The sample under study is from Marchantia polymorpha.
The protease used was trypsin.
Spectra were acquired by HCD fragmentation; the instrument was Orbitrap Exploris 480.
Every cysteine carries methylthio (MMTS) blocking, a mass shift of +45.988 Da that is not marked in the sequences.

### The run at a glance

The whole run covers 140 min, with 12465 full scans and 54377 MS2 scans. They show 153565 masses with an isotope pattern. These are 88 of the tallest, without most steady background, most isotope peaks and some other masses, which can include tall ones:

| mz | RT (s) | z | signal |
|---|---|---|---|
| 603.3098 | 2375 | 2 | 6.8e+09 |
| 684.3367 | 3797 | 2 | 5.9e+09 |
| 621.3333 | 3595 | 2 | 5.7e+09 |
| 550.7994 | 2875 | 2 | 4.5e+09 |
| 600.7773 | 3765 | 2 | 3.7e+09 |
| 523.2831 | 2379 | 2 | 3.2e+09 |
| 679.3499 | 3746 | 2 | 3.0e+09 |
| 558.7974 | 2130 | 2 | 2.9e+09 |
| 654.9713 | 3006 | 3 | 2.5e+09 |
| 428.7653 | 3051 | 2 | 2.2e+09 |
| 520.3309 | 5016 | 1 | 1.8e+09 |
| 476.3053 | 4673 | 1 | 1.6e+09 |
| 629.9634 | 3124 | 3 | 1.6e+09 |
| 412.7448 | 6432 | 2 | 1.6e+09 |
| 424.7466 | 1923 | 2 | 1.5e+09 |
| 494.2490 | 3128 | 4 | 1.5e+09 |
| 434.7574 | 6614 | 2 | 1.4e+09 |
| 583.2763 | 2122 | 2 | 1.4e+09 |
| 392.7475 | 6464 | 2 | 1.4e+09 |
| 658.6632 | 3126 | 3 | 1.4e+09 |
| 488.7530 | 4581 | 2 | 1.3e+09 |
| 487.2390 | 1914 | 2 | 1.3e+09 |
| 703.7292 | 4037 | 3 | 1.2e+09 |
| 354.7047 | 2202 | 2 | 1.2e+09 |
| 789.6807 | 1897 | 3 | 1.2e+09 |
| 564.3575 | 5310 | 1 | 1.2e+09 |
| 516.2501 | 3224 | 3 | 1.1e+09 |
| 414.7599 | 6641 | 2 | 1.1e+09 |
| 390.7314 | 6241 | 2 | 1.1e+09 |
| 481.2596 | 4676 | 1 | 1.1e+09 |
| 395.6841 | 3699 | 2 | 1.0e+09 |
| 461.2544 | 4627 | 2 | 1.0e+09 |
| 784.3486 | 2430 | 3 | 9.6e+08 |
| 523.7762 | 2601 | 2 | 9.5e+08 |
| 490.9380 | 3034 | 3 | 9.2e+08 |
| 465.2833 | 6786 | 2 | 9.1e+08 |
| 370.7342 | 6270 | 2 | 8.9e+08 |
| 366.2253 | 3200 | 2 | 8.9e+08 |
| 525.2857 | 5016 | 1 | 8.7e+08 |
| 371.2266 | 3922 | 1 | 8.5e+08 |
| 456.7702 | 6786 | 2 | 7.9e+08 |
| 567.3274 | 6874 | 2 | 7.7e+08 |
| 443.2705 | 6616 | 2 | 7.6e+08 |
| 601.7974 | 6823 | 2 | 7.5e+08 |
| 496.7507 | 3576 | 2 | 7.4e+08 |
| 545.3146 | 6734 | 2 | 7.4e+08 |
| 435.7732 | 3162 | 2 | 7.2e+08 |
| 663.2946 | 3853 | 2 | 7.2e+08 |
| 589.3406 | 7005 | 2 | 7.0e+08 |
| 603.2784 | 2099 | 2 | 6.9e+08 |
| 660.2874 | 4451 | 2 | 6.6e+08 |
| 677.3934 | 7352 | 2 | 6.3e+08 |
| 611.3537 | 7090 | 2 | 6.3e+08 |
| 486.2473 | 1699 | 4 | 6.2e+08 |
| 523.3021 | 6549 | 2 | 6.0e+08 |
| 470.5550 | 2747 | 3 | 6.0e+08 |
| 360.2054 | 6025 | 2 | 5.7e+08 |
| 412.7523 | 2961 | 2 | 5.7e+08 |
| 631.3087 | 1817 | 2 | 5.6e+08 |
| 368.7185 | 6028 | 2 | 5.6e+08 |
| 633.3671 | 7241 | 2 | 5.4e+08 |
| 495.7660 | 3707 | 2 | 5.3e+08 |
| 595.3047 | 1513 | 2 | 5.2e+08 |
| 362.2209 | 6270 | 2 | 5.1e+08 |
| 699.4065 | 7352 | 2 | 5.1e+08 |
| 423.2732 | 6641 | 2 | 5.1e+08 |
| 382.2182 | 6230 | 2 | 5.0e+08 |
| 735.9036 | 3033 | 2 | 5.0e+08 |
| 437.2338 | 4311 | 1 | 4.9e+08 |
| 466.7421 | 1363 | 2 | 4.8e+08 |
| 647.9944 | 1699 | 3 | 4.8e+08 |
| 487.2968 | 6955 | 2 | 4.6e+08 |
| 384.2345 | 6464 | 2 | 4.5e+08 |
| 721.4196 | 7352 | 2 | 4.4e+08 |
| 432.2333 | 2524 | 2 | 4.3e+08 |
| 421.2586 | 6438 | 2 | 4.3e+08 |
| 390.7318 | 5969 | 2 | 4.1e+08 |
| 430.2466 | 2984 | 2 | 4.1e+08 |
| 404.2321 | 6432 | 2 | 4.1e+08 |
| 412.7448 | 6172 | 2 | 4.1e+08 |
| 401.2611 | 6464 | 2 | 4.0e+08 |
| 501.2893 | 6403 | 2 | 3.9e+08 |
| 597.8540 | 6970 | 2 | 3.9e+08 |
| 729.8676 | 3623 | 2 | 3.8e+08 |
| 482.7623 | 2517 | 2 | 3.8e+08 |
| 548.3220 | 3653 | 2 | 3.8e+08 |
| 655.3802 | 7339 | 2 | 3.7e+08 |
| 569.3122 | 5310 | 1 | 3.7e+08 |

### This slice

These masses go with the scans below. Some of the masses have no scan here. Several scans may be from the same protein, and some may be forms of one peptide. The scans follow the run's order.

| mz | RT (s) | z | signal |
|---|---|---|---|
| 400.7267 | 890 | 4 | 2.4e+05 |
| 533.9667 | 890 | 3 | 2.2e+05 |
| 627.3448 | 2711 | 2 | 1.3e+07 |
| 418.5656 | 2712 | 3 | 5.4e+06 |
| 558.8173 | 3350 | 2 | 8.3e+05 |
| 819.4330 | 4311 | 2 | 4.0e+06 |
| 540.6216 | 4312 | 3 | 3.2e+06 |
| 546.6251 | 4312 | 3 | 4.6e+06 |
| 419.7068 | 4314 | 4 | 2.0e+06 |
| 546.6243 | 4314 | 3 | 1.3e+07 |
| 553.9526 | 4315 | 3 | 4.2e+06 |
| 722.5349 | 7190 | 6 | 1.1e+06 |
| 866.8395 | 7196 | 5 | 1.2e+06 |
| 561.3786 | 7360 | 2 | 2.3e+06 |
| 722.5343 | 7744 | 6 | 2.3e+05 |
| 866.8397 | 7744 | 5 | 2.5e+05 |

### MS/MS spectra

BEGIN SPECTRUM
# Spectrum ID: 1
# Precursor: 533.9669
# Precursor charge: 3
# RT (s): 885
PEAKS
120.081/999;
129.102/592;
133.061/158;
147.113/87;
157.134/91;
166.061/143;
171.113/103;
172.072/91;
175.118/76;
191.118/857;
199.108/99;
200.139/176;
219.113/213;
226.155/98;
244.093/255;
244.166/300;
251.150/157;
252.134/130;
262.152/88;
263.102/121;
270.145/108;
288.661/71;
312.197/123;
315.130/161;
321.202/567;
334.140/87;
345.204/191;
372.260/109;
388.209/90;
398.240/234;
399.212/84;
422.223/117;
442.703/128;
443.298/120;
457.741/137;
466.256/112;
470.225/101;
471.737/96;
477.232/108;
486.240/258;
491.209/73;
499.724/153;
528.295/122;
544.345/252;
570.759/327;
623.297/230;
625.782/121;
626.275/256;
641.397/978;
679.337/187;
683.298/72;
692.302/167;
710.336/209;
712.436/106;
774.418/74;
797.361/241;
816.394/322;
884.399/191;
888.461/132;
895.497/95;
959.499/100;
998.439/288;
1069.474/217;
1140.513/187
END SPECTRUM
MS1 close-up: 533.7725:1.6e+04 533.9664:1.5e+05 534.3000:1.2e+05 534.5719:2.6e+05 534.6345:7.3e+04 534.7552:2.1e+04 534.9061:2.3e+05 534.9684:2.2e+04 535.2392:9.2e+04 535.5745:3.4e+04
Annotated peaks:
147.113 y1
244.166 y2
372.260 y3
443.298 y4
544.345 y5
641.397 y6
321.202 y6^2
712.436 y7
129.102 b2^2
774.418 b7
888.461 b8
959.499 b9
226.155 y2-H2O
312.197 y6-H2O^2
895.497 b9-CH4SO
471.737 b9-NH3^2
528.295 p-NH3^3
252.134 int. APT-H2O
270.145 int. APT
398.240 int. PTAK
Peptide matches:
- KKM[+15.9949]EALGNAPTAKPK [99%]

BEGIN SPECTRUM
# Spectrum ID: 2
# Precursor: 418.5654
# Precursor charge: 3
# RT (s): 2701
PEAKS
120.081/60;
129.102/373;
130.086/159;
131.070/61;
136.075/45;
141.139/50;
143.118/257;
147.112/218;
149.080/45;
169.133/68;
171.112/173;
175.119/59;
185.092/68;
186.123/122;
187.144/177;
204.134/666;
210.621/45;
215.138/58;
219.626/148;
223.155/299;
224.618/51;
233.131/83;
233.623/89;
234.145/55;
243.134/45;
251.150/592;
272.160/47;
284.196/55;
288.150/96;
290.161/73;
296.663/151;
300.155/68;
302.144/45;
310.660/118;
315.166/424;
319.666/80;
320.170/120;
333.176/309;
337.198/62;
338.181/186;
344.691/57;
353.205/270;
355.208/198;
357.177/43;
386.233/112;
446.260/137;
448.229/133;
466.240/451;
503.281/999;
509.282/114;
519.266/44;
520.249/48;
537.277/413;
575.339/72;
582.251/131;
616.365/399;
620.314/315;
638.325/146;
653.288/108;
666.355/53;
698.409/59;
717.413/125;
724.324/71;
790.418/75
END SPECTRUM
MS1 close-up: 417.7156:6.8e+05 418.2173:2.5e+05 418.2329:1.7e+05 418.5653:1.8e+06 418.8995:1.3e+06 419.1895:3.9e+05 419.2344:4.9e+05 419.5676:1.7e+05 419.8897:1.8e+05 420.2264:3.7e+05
Annotated peaks:
147.112 y1
204.134 y2
333.176 y3
446.260 y4
503.281 y5
616.365 y6
717.413 y7
251.150 b2
338.181 b3
466.240 b4
233.623 b4^2
537.277 b5
638.325 b6
319.666 b6^2
129.102 y1-H2O
130.086 y1-NH3
186.123 y2-H2O
315.166 y3-H2O
320.170 b3-H2O
448.229 b4-H2O
224.618 b4-H2O^2
519.266 b5-H2O
520.249 b5-NH3
620.314 b6-H2O
310.660 b6-H2O^2
790.418 b8-H2O
223.155 a2
509.282 a5
143.118 int. LG-CO
171.112 int. LG
187.144 int. TL-CO
215.138 int. TL
243.134 int. LE
272.160 int. TLG
284.196 int. LGL
300.155 int. GLE
357.177 int. GLEG
Peptide matches:
- HLSQATLGLEGK [99%]

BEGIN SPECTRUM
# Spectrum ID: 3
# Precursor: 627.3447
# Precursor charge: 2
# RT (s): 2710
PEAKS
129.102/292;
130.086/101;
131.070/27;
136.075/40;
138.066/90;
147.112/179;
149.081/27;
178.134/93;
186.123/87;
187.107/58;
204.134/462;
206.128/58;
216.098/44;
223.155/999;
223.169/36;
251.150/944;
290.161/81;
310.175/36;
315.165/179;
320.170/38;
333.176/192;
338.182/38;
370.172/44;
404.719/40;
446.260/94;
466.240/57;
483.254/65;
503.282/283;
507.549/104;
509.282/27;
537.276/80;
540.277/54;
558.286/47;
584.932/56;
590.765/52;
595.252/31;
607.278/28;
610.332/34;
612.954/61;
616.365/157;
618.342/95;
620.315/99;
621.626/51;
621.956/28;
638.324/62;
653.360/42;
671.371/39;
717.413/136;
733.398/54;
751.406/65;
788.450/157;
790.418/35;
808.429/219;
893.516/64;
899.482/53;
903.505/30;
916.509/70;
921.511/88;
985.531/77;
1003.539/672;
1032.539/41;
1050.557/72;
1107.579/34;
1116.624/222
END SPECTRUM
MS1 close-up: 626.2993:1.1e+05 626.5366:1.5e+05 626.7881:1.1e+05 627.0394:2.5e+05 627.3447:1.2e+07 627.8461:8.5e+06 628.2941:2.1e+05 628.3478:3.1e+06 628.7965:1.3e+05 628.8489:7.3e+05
The same neutral mass as scan 2, in a different charge state and at about the same time. The peaks in common include scan 2's b6, y1, y2, y3, y4, y5, y6 and y7.
Annotated peaks:
147.112 y1
204.134 y2
333.176 y3
446.260 y4
503.282 y5
616.365 y6
717.413 y7
788.450 y8
916.509 y9
1003.539 y10
1116.624 y11
251.150 b2
338.182 b3
466.240 b4
537.276 b5
638.324 b6
751.406 b7
808.429 b8
404.719 b8^2
921.511 b9
1050.557 b10
1107.579 b11
129.102 y1-H2O
130.086 y1-NH3
186.123 y2-H2O
187.107 y2-NH3
315.165 y3-H2O
899.482 y9-NH3
985.531 y10-H2O
320.170 b3-H2O
620.315 b6-H2O
733.398 b7-H2O
790.418 b8-H2O
903.505 b9-H2O
1032.539 b10-H2O
223.155 a2
509.282 a5
610.332 a6
893.516 a9
618.342 p-H2O^2
216.098 int. SQ
Peptide matches:
- HLSQATLGLEGK [99%]

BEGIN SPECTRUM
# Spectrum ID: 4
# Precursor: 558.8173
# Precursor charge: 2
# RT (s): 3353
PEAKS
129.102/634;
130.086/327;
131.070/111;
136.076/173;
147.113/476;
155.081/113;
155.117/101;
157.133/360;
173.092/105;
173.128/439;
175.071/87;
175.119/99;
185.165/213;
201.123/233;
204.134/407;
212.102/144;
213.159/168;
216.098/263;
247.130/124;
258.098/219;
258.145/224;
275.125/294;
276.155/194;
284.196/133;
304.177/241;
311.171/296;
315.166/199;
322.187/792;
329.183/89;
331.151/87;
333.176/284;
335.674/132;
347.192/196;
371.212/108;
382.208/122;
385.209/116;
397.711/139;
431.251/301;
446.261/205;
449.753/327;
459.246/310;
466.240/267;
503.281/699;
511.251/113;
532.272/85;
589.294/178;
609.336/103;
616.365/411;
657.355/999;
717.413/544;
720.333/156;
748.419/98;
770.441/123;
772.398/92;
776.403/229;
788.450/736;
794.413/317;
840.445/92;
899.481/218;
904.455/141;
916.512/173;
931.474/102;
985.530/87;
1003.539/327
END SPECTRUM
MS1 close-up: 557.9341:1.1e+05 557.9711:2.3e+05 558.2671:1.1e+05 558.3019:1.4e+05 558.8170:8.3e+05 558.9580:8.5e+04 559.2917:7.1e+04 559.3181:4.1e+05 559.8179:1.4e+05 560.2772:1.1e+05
Against scan 2, this peptide measures about 137.05 Da lighter. The peaks in common include that scan's y1, y2, y3, y4, y5, y6 and y7. Shifted by that mass: that scan's b3 to 201.123 (b2 here), b4 to 329.183 (b3 here).
Annotated peaks:
147.113 y1
204.134 y2
333.176 y3
446.261 y4
503.281 y5
616.365 y6
717.413 y7
788.450 y8
916.512 y9
1003.539 y10
201.123 b2
329.183 b3
129.102 y1-H2O
130.086 y1-NH3
315.166 y3-H2O
770.441 y8-H2O
899.481 y9-NH3
449.753 y9-H2O^2
985.530 y10-H2O
311.171 b3-H2O
382.208 b4-H2O
173.128 a2
155.081 int. AT-H2O
173.092 int. AT
216.098 int. SQ
284.196 int. LGL
Peptide matches:
- LSQATLGLEGK [99%]

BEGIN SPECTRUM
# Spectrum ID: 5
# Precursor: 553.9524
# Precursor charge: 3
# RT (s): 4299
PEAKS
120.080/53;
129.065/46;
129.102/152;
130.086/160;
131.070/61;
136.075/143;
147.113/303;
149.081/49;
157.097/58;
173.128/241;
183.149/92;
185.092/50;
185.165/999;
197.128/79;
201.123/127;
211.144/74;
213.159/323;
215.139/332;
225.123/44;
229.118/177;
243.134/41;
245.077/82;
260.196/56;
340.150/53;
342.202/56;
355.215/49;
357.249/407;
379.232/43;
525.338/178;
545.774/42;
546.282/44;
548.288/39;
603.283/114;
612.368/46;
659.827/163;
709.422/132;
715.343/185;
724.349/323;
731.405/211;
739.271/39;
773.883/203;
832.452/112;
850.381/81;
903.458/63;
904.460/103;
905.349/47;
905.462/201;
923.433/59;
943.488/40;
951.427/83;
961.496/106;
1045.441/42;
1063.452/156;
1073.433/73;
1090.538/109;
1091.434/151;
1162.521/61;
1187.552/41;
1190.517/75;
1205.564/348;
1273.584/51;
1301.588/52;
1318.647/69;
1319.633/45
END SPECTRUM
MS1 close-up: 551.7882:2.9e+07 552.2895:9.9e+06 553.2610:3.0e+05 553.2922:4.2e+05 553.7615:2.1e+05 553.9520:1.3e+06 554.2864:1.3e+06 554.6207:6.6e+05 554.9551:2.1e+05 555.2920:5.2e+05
Annotated peaks:
147.113 y1
260.196 y2
357.249 y3
525.338 y5
612.368 y6
709.422 y7
355.215 y7^2
1090.538 y10
545.774 y10^2
1205.564 y11
603.283 y11^2
1318.647 y12
659.827 y12^2
724.349 y13^2
773.883 y14^2
213.159 b2
342.202 b3
850.381 b7
951.427 b8
129.102 y1-H2O
130.086 y1-NH3
1187.552 y11-H2O
715.343 y13-H2O^2
185.165 a2
923.433 a8
157.097 int. PS-CO
183.149 int. PL-CO
185.092 int. PS
201.123 int. VE-CO
211.144 int. PL
215.139 int. EI-CO
225.123 int. EI-H2O
229.118 int. VE
243.134 int. EI
379.232 int. PAPL
Peptide matches:
- IVEIDEETPSPAPLK, carrying a sodium ion in place of a proton (+21.982 Da) at an undetermined site [90%]

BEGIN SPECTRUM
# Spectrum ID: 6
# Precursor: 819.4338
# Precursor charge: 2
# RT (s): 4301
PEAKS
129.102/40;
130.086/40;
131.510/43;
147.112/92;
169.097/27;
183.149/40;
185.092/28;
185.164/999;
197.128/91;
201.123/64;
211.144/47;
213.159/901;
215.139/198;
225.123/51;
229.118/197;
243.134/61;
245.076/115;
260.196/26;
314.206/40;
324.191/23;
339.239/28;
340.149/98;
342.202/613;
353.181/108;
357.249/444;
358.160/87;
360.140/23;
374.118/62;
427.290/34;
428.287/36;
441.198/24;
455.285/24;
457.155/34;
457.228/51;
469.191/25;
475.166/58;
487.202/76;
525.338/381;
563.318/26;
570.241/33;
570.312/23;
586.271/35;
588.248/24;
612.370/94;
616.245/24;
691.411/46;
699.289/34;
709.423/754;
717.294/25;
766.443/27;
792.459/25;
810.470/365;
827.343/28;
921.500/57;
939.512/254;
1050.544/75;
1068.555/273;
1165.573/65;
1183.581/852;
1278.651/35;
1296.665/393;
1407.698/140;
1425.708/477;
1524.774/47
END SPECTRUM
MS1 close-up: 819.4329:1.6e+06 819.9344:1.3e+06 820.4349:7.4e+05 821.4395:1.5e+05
Compared with scan 5, this peptide measures about 21.98 Da lighter. Shared peaks include scan 5's b2, b3, y1, y2, y3, y5, y6 and y7. Shifted by that mass: scan 5's y10 to 1068.555, y11 to 1183.581, y12 to 1296.665.
Annotated peaks:
147.112 y1
260.196 y2
357.249 y3
428.287 y4
525.338 y5
612.370 y6
709.423 y7
810.470 y8
939.512 y9
1068.555 y10
1183.581 y11
1296.665 y12
1425.708 y13
1524.774 y14
213.159 b2
342.202 b3
455.285 b4
570.312 b5
129.102 y1-H2O
130.086 y1-NH3
339.239 y3-H2O
691.411 y7-H2O
792.459 y8-H2O
921.500 y9-H2O
1050.544 y10-H2O
1165.573 y11-H2O
1278.651 y12-H2O
1407.698 y13-H2O
324.191 b3-H2O
185.164 a2
314.206 a3
427.290 a4
169.097 int. PA
183.149 int. PL-CO
185.092 int. PS
201.123 int. VE-CO
211.144 int. PL
215.139 int. EI-CO
225.123 int. EI-H2O
229.118 int. VE
243.134 int. EI
245.076 int. DE
340.149 int. EID-H2O
353.181 int. PSPA
358.160 int. EID
360.140 int. EET
374.118 int. DEE
457.228 int. VEID
475.166 int. DEET
487.202 int. EIDE
563.318 int. PSPAPL
Peptide matches:
- IVEIDEETPSPAPLK [99%]

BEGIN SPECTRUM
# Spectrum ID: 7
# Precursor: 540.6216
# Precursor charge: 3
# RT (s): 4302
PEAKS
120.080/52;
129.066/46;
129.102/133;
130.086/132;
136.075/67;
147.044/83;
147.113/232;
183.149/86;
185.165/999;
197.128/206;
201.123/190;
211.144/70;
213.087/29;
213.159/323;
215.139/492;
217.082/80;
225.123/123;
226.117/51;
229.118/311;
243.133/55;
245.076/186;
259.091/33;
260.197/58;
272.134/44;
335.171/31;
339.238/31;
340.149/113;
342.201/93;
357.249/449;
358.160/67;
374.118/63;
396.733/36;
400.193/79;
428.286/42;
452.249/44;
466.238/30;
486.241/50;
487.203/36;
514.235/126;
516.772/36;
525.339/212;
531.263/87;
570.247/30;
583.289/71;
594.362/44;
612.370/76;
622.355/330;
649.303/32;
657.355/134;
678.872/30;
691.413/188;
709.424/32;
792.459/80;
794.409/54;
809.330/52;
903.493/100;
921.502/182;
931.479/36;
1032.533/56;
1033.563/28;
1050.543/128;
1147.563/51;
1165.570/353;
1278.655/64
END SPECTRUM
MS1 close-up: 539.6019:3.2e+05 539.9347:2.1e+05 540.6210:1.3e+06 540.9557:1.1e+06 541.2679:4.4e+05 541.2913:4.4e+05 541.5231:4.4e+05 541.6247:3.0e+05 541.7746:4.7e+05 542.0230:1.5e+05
Annotated peaks: -
Peptide matches: no reliable match

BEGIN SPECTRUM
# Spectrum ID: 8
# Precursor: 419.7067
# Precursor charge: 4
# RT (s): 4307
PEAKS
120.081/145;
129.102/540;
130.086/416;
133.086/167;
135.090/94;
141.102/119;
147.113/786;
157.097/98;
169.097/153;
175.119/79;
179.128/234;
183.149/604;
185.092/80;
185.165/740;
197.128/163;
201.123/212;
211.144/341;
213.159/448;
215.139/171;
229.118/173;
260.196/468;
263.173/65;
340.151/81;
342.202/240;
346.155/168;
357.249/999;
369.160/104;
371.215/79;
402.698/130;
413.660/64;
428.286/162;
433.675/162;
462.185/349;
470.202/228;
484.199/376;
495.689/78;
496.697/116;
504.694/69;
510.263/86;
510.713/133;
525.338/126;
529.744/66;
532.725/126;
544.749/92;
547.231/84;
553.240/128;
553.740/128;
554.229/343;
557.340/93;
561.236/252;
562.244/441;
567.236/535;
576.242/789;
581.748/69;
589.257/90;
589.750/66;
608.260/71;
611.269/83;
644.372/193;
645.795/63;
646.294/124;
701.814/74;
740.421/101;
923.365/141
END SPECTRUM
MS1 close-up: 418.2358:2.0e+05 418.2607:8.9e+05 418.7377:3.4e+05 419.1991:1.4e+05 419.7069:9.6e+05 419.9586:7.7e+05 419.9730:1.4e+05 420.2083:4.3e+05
Relative to scan 6, the neutral mass is about 37.94 Da heavier. Shared peaks include that scan's b2, b3, y1, y2, y3, y4 and y5. Moved by the same mass: scan 6's b5 to 608.260.
Annotated peaks:
147.113 y1
260.196 y2
357.249 y3
179.128 y3^2
428.286 y4
525.338 y5
263.173 y5^2
611.269 y11^2
213.159 b2
342.202 b3
608.260 b5
129.102 y1-H2O
130.086 y1-NH3
185.165 a2
Peptide matches:
- IVEIDEETPSPAPLK plus a calcium ion in place of two protons (+37.947 Da), site not determined [90%]

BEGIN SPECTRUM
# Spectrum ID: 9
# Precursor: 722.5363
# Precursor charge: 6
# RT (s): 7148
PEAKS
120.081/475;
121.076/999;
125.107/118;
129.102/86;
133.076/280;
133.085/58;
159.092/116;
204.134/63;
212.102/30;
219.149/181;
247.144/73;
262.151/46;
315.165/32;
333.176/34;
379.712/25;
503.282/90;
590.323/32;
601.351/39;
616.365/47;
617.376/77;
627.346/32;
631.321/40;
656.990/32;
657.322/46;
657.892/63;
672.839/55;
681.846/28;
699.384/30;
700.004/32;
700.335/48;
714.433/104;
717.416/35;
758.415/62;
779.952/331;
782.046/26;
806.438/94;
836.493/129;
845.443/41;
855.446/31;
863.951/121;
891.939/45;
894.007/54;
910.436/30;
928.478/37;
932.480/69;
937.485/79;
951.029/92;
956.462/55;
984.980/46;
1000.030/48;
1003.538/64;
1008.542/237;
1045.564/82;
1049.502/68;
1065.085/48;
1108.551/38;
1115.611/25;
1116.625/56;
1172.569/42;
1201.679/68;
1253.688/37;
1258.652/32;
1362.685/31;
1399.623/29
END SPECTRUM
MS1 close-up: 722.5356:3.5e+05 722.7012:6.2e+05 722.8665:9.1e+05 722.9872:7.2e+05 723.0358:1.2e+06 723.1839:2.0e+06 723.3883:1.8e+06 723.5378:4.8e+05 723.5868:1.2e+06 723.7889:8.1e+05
Relative to scan 3, this peptide measures about 3076.50 Da heavier. Shared peaks include scan 3's y2, y3, y5, y6, y7, y10 and y11.
Annotated peaks:
204.134 y2
333.176 y3
503.282 y5
616.365 y6
717.416 y7
1003.538 y10
1116.625 y11
1253.688 y12
627.346 y12^2
806.438 y16^2
863.951 y17^2
937.485 y18^2
247.144 b2
1172.569 b21^2
782.046 b21^3
129.102 y1-H2O
315.165 y3-H2O
219.149 a2
120.081 immonium F
159.092 immonium W
Peptide matches:
- VFWGVEVKPGKPHTHSPSEDELFDGSTLHLSQATLGLEGK [90%]

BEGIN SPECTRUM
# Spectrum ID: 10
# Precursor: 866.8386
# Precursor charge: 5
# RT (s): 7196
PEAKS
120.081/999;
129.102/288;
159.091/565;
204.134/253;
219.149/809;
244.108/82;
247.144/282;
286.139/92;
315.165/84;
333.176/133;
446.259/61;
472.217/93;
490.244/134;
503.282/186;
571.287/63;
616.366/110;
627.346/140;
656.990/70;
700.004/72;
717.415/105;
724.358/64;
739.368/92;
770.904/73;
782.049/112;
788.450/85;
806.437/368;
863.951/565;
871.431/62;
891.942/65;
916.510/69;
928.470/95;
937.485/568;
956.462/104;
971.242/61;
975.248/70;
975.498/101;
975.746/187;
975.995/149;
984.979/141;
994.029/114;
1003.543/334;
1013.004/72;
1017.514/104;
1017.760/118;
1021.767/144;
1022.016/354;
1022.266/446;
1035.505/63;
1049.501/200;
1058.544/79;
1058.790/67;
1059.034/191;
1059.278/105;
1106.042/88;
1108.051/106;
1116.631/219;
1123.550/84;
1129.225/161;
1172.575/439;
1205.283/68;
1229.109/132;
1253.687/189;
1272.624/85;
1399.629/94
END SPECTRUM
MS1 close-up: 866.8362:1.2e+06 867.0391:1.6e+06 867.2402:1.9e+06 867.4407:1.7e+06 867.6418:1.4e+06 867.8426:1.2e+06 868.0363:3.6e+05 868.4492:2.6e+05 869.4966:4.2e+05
The same neutral mass as scan 9, at another charge. Recurring here: that scan's y7, y10, y11, y12, y12^2, y16^2, y17^2 and y18^2.
Annotated peaks:
204.134 y2
333.176 y3
446.259 y4
503.282 y5
616.366 y6
717.415 y7
788.450 y8
916.510 y9
1003.543 y10
1116.631 y11
1253.687 y12
627.346 y12^2
806.437 y16^2
863.951 y17^2
937.485 y18^2
994.029 y19^2
1058.544 y20^2
1272.624 y24^2
1129.225 y32^3
247.144 b2
490.244 b4
1108.051 b20^2
1172.575 b21^2
782.049 b21^3
1229.109 b22^2
129.102 y1-H2O
315.165 y3-H2O
219.149 a2
244.108 int. WG
286.139 int. GVE
472.217 int. WGVE
120.081 immonium F
159.091 immonium W
Peptide matches:
- VFWGVEVKPGKPHTHSPSEDELFDGSTLHLSQATLGLEGK [99%]

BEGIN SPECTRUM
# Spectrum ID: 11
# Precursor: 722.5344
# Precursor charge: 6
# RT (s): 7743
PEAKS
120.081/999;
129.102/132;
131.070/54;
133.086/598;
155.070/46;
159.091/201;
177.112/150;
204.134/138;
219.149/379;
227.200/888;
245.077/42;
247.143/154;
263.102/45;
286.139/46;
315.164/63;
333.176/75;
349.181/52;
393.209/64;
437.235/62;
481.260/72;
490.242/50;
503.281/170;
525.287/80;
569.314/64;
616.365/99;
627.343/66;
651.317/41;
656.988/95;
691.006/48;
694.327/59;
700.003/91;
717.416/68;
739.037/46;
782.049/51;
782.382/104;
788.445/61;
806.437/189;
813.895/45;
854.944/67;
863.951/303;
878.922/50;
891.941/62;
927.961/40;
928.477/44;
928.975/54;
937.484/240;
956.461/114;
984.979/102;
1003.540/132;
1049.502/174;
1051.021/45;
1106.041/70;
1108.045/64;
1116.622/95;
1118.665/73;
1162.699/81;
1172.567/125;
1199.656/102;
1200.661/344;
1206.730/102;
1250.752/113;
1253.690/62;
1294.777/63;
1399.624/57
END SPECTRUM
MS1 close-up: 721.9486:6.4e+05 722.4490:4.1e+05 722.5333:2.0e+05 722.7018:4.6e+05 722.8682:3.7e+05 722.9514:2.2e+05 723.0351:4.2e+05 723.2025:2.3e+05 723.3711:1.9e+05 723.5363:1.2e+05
Same neutral mass as scan 10, in a different charge state, but 9 min later. Shared peaks include scan 10's y8, y10, y11, y12, y12^2, y16^2, y17^2 and y18^2.
Annotated peaks:
204.134 y2
333.176 y3
503.281 y5
616.365 y6
717.416 y7
788.445 y8
1003.540 y10
1116.622 y11
1253.690 y12
627.343 y12^2
806.437 y16^2
863.951 y17^2
937.484 y18^2
247.143 b2
490.242 b4
1108.045 b20^2
739.037 b20^3
1172.567 b21^2
782.049 b21^3
129.102 y1-H2O
315.164 y3-H2O
854.944 y17-H2O^2
928.975 y18-NH3^2
219.149 a2
245.077 int. ED
263.102 int. FD
286.139 int. GVE
120.081 immonium F
159.091 immonium W
782.382 b21^3 13C
Peptide matches:
- VFWGVEVKPGKPHTHSPSEDELFDGSTLHLSQATLGLEGK [90%]

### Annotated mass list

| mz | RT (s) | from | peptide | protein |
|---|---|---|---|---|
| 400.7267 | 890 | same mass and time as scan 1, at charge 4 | KKM[+15.9949]EALGNAPTAKPK | FK506-binding protein (A0AAF6BJJ2) |
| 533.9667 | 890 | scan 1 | KKM[+15.9949]EALGNAPTAKPK | FK506-binding protein (A0AAF6BJJ2) |
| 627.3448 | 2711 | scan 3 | HLSQATLGLEGK | FK506-binding protein (A0AAF6BJJ2) |
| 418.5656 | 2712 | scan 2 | HLSQATLGLEGK | FK506-binding protein (A0AAF6BJJ2) |
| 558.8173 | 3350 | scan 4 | LSQATLGLEGK | FK506-binding protein (A0AAF6BJJ2) |
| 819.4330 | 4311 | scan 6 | IVEIDEETPSPAPLK | FK506-binding protein (A0AAF6BJJ2) |
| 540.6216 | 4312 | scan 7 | unknown | - |
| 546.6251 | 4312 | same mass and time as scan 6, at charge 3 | IVEIDEETPSPAPLK | FK506-binding protein (A0AAF6BJJ2) |
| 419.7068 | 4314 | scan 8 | IVEIDEETPSPAPLK plus a calcium ion in place of two protons (+37.947 Da), site not determined | FK506-binding protein (A0AAF6BJJ2) |
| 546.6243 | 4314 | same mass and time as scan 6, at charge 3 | IVEIDEETPSPAPLK | FK506-binding protein (A0AAF6BJJ2) |
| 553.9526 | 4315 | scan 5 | IVEIDEETPSPAPLK with a sodium ion in place of a proton (+21.982 Da); the site is not settled | FK506-binding protein (A0AAF6BJJ2) |
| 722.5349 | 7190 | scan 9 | VFWGVEVKPGKPHTHSPSEDELFDGSTLHLSQATLGLEGK | FK506-binding protein (A0AAF6BJJ2) |
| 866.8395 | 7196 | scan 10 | VFWGVEVKPGKPHTHSPSEDELFDGSTLHLSQATLGLEGK | FK506-binding protein (A0AAF6BJJ2) |
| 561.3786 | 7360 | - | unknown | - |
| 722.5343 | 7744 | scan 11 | VFWGVEVKPGKPHTHSPSEDELFDGSTLHLSQATLGLEGK | FK506-binding protein (A0AAF6BJJ2) |
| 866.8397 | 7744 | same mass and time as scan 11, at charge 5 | VFWGVEVKPGKPHTHSPSEDELFDGSTLHLSQATLGLEGK | FK506-binding protein (A0AAF6BJJ2) |

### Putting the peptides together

- Scans 1, 2, 3, 4, 5, 6, 8, 9, 10 and 11: 5 peptides of FK506-binding protein (Mp_5g18010, A0AAF6BJJ2). These scans cover residues 2-41, 143-157 and 178-192 of its 447 residues.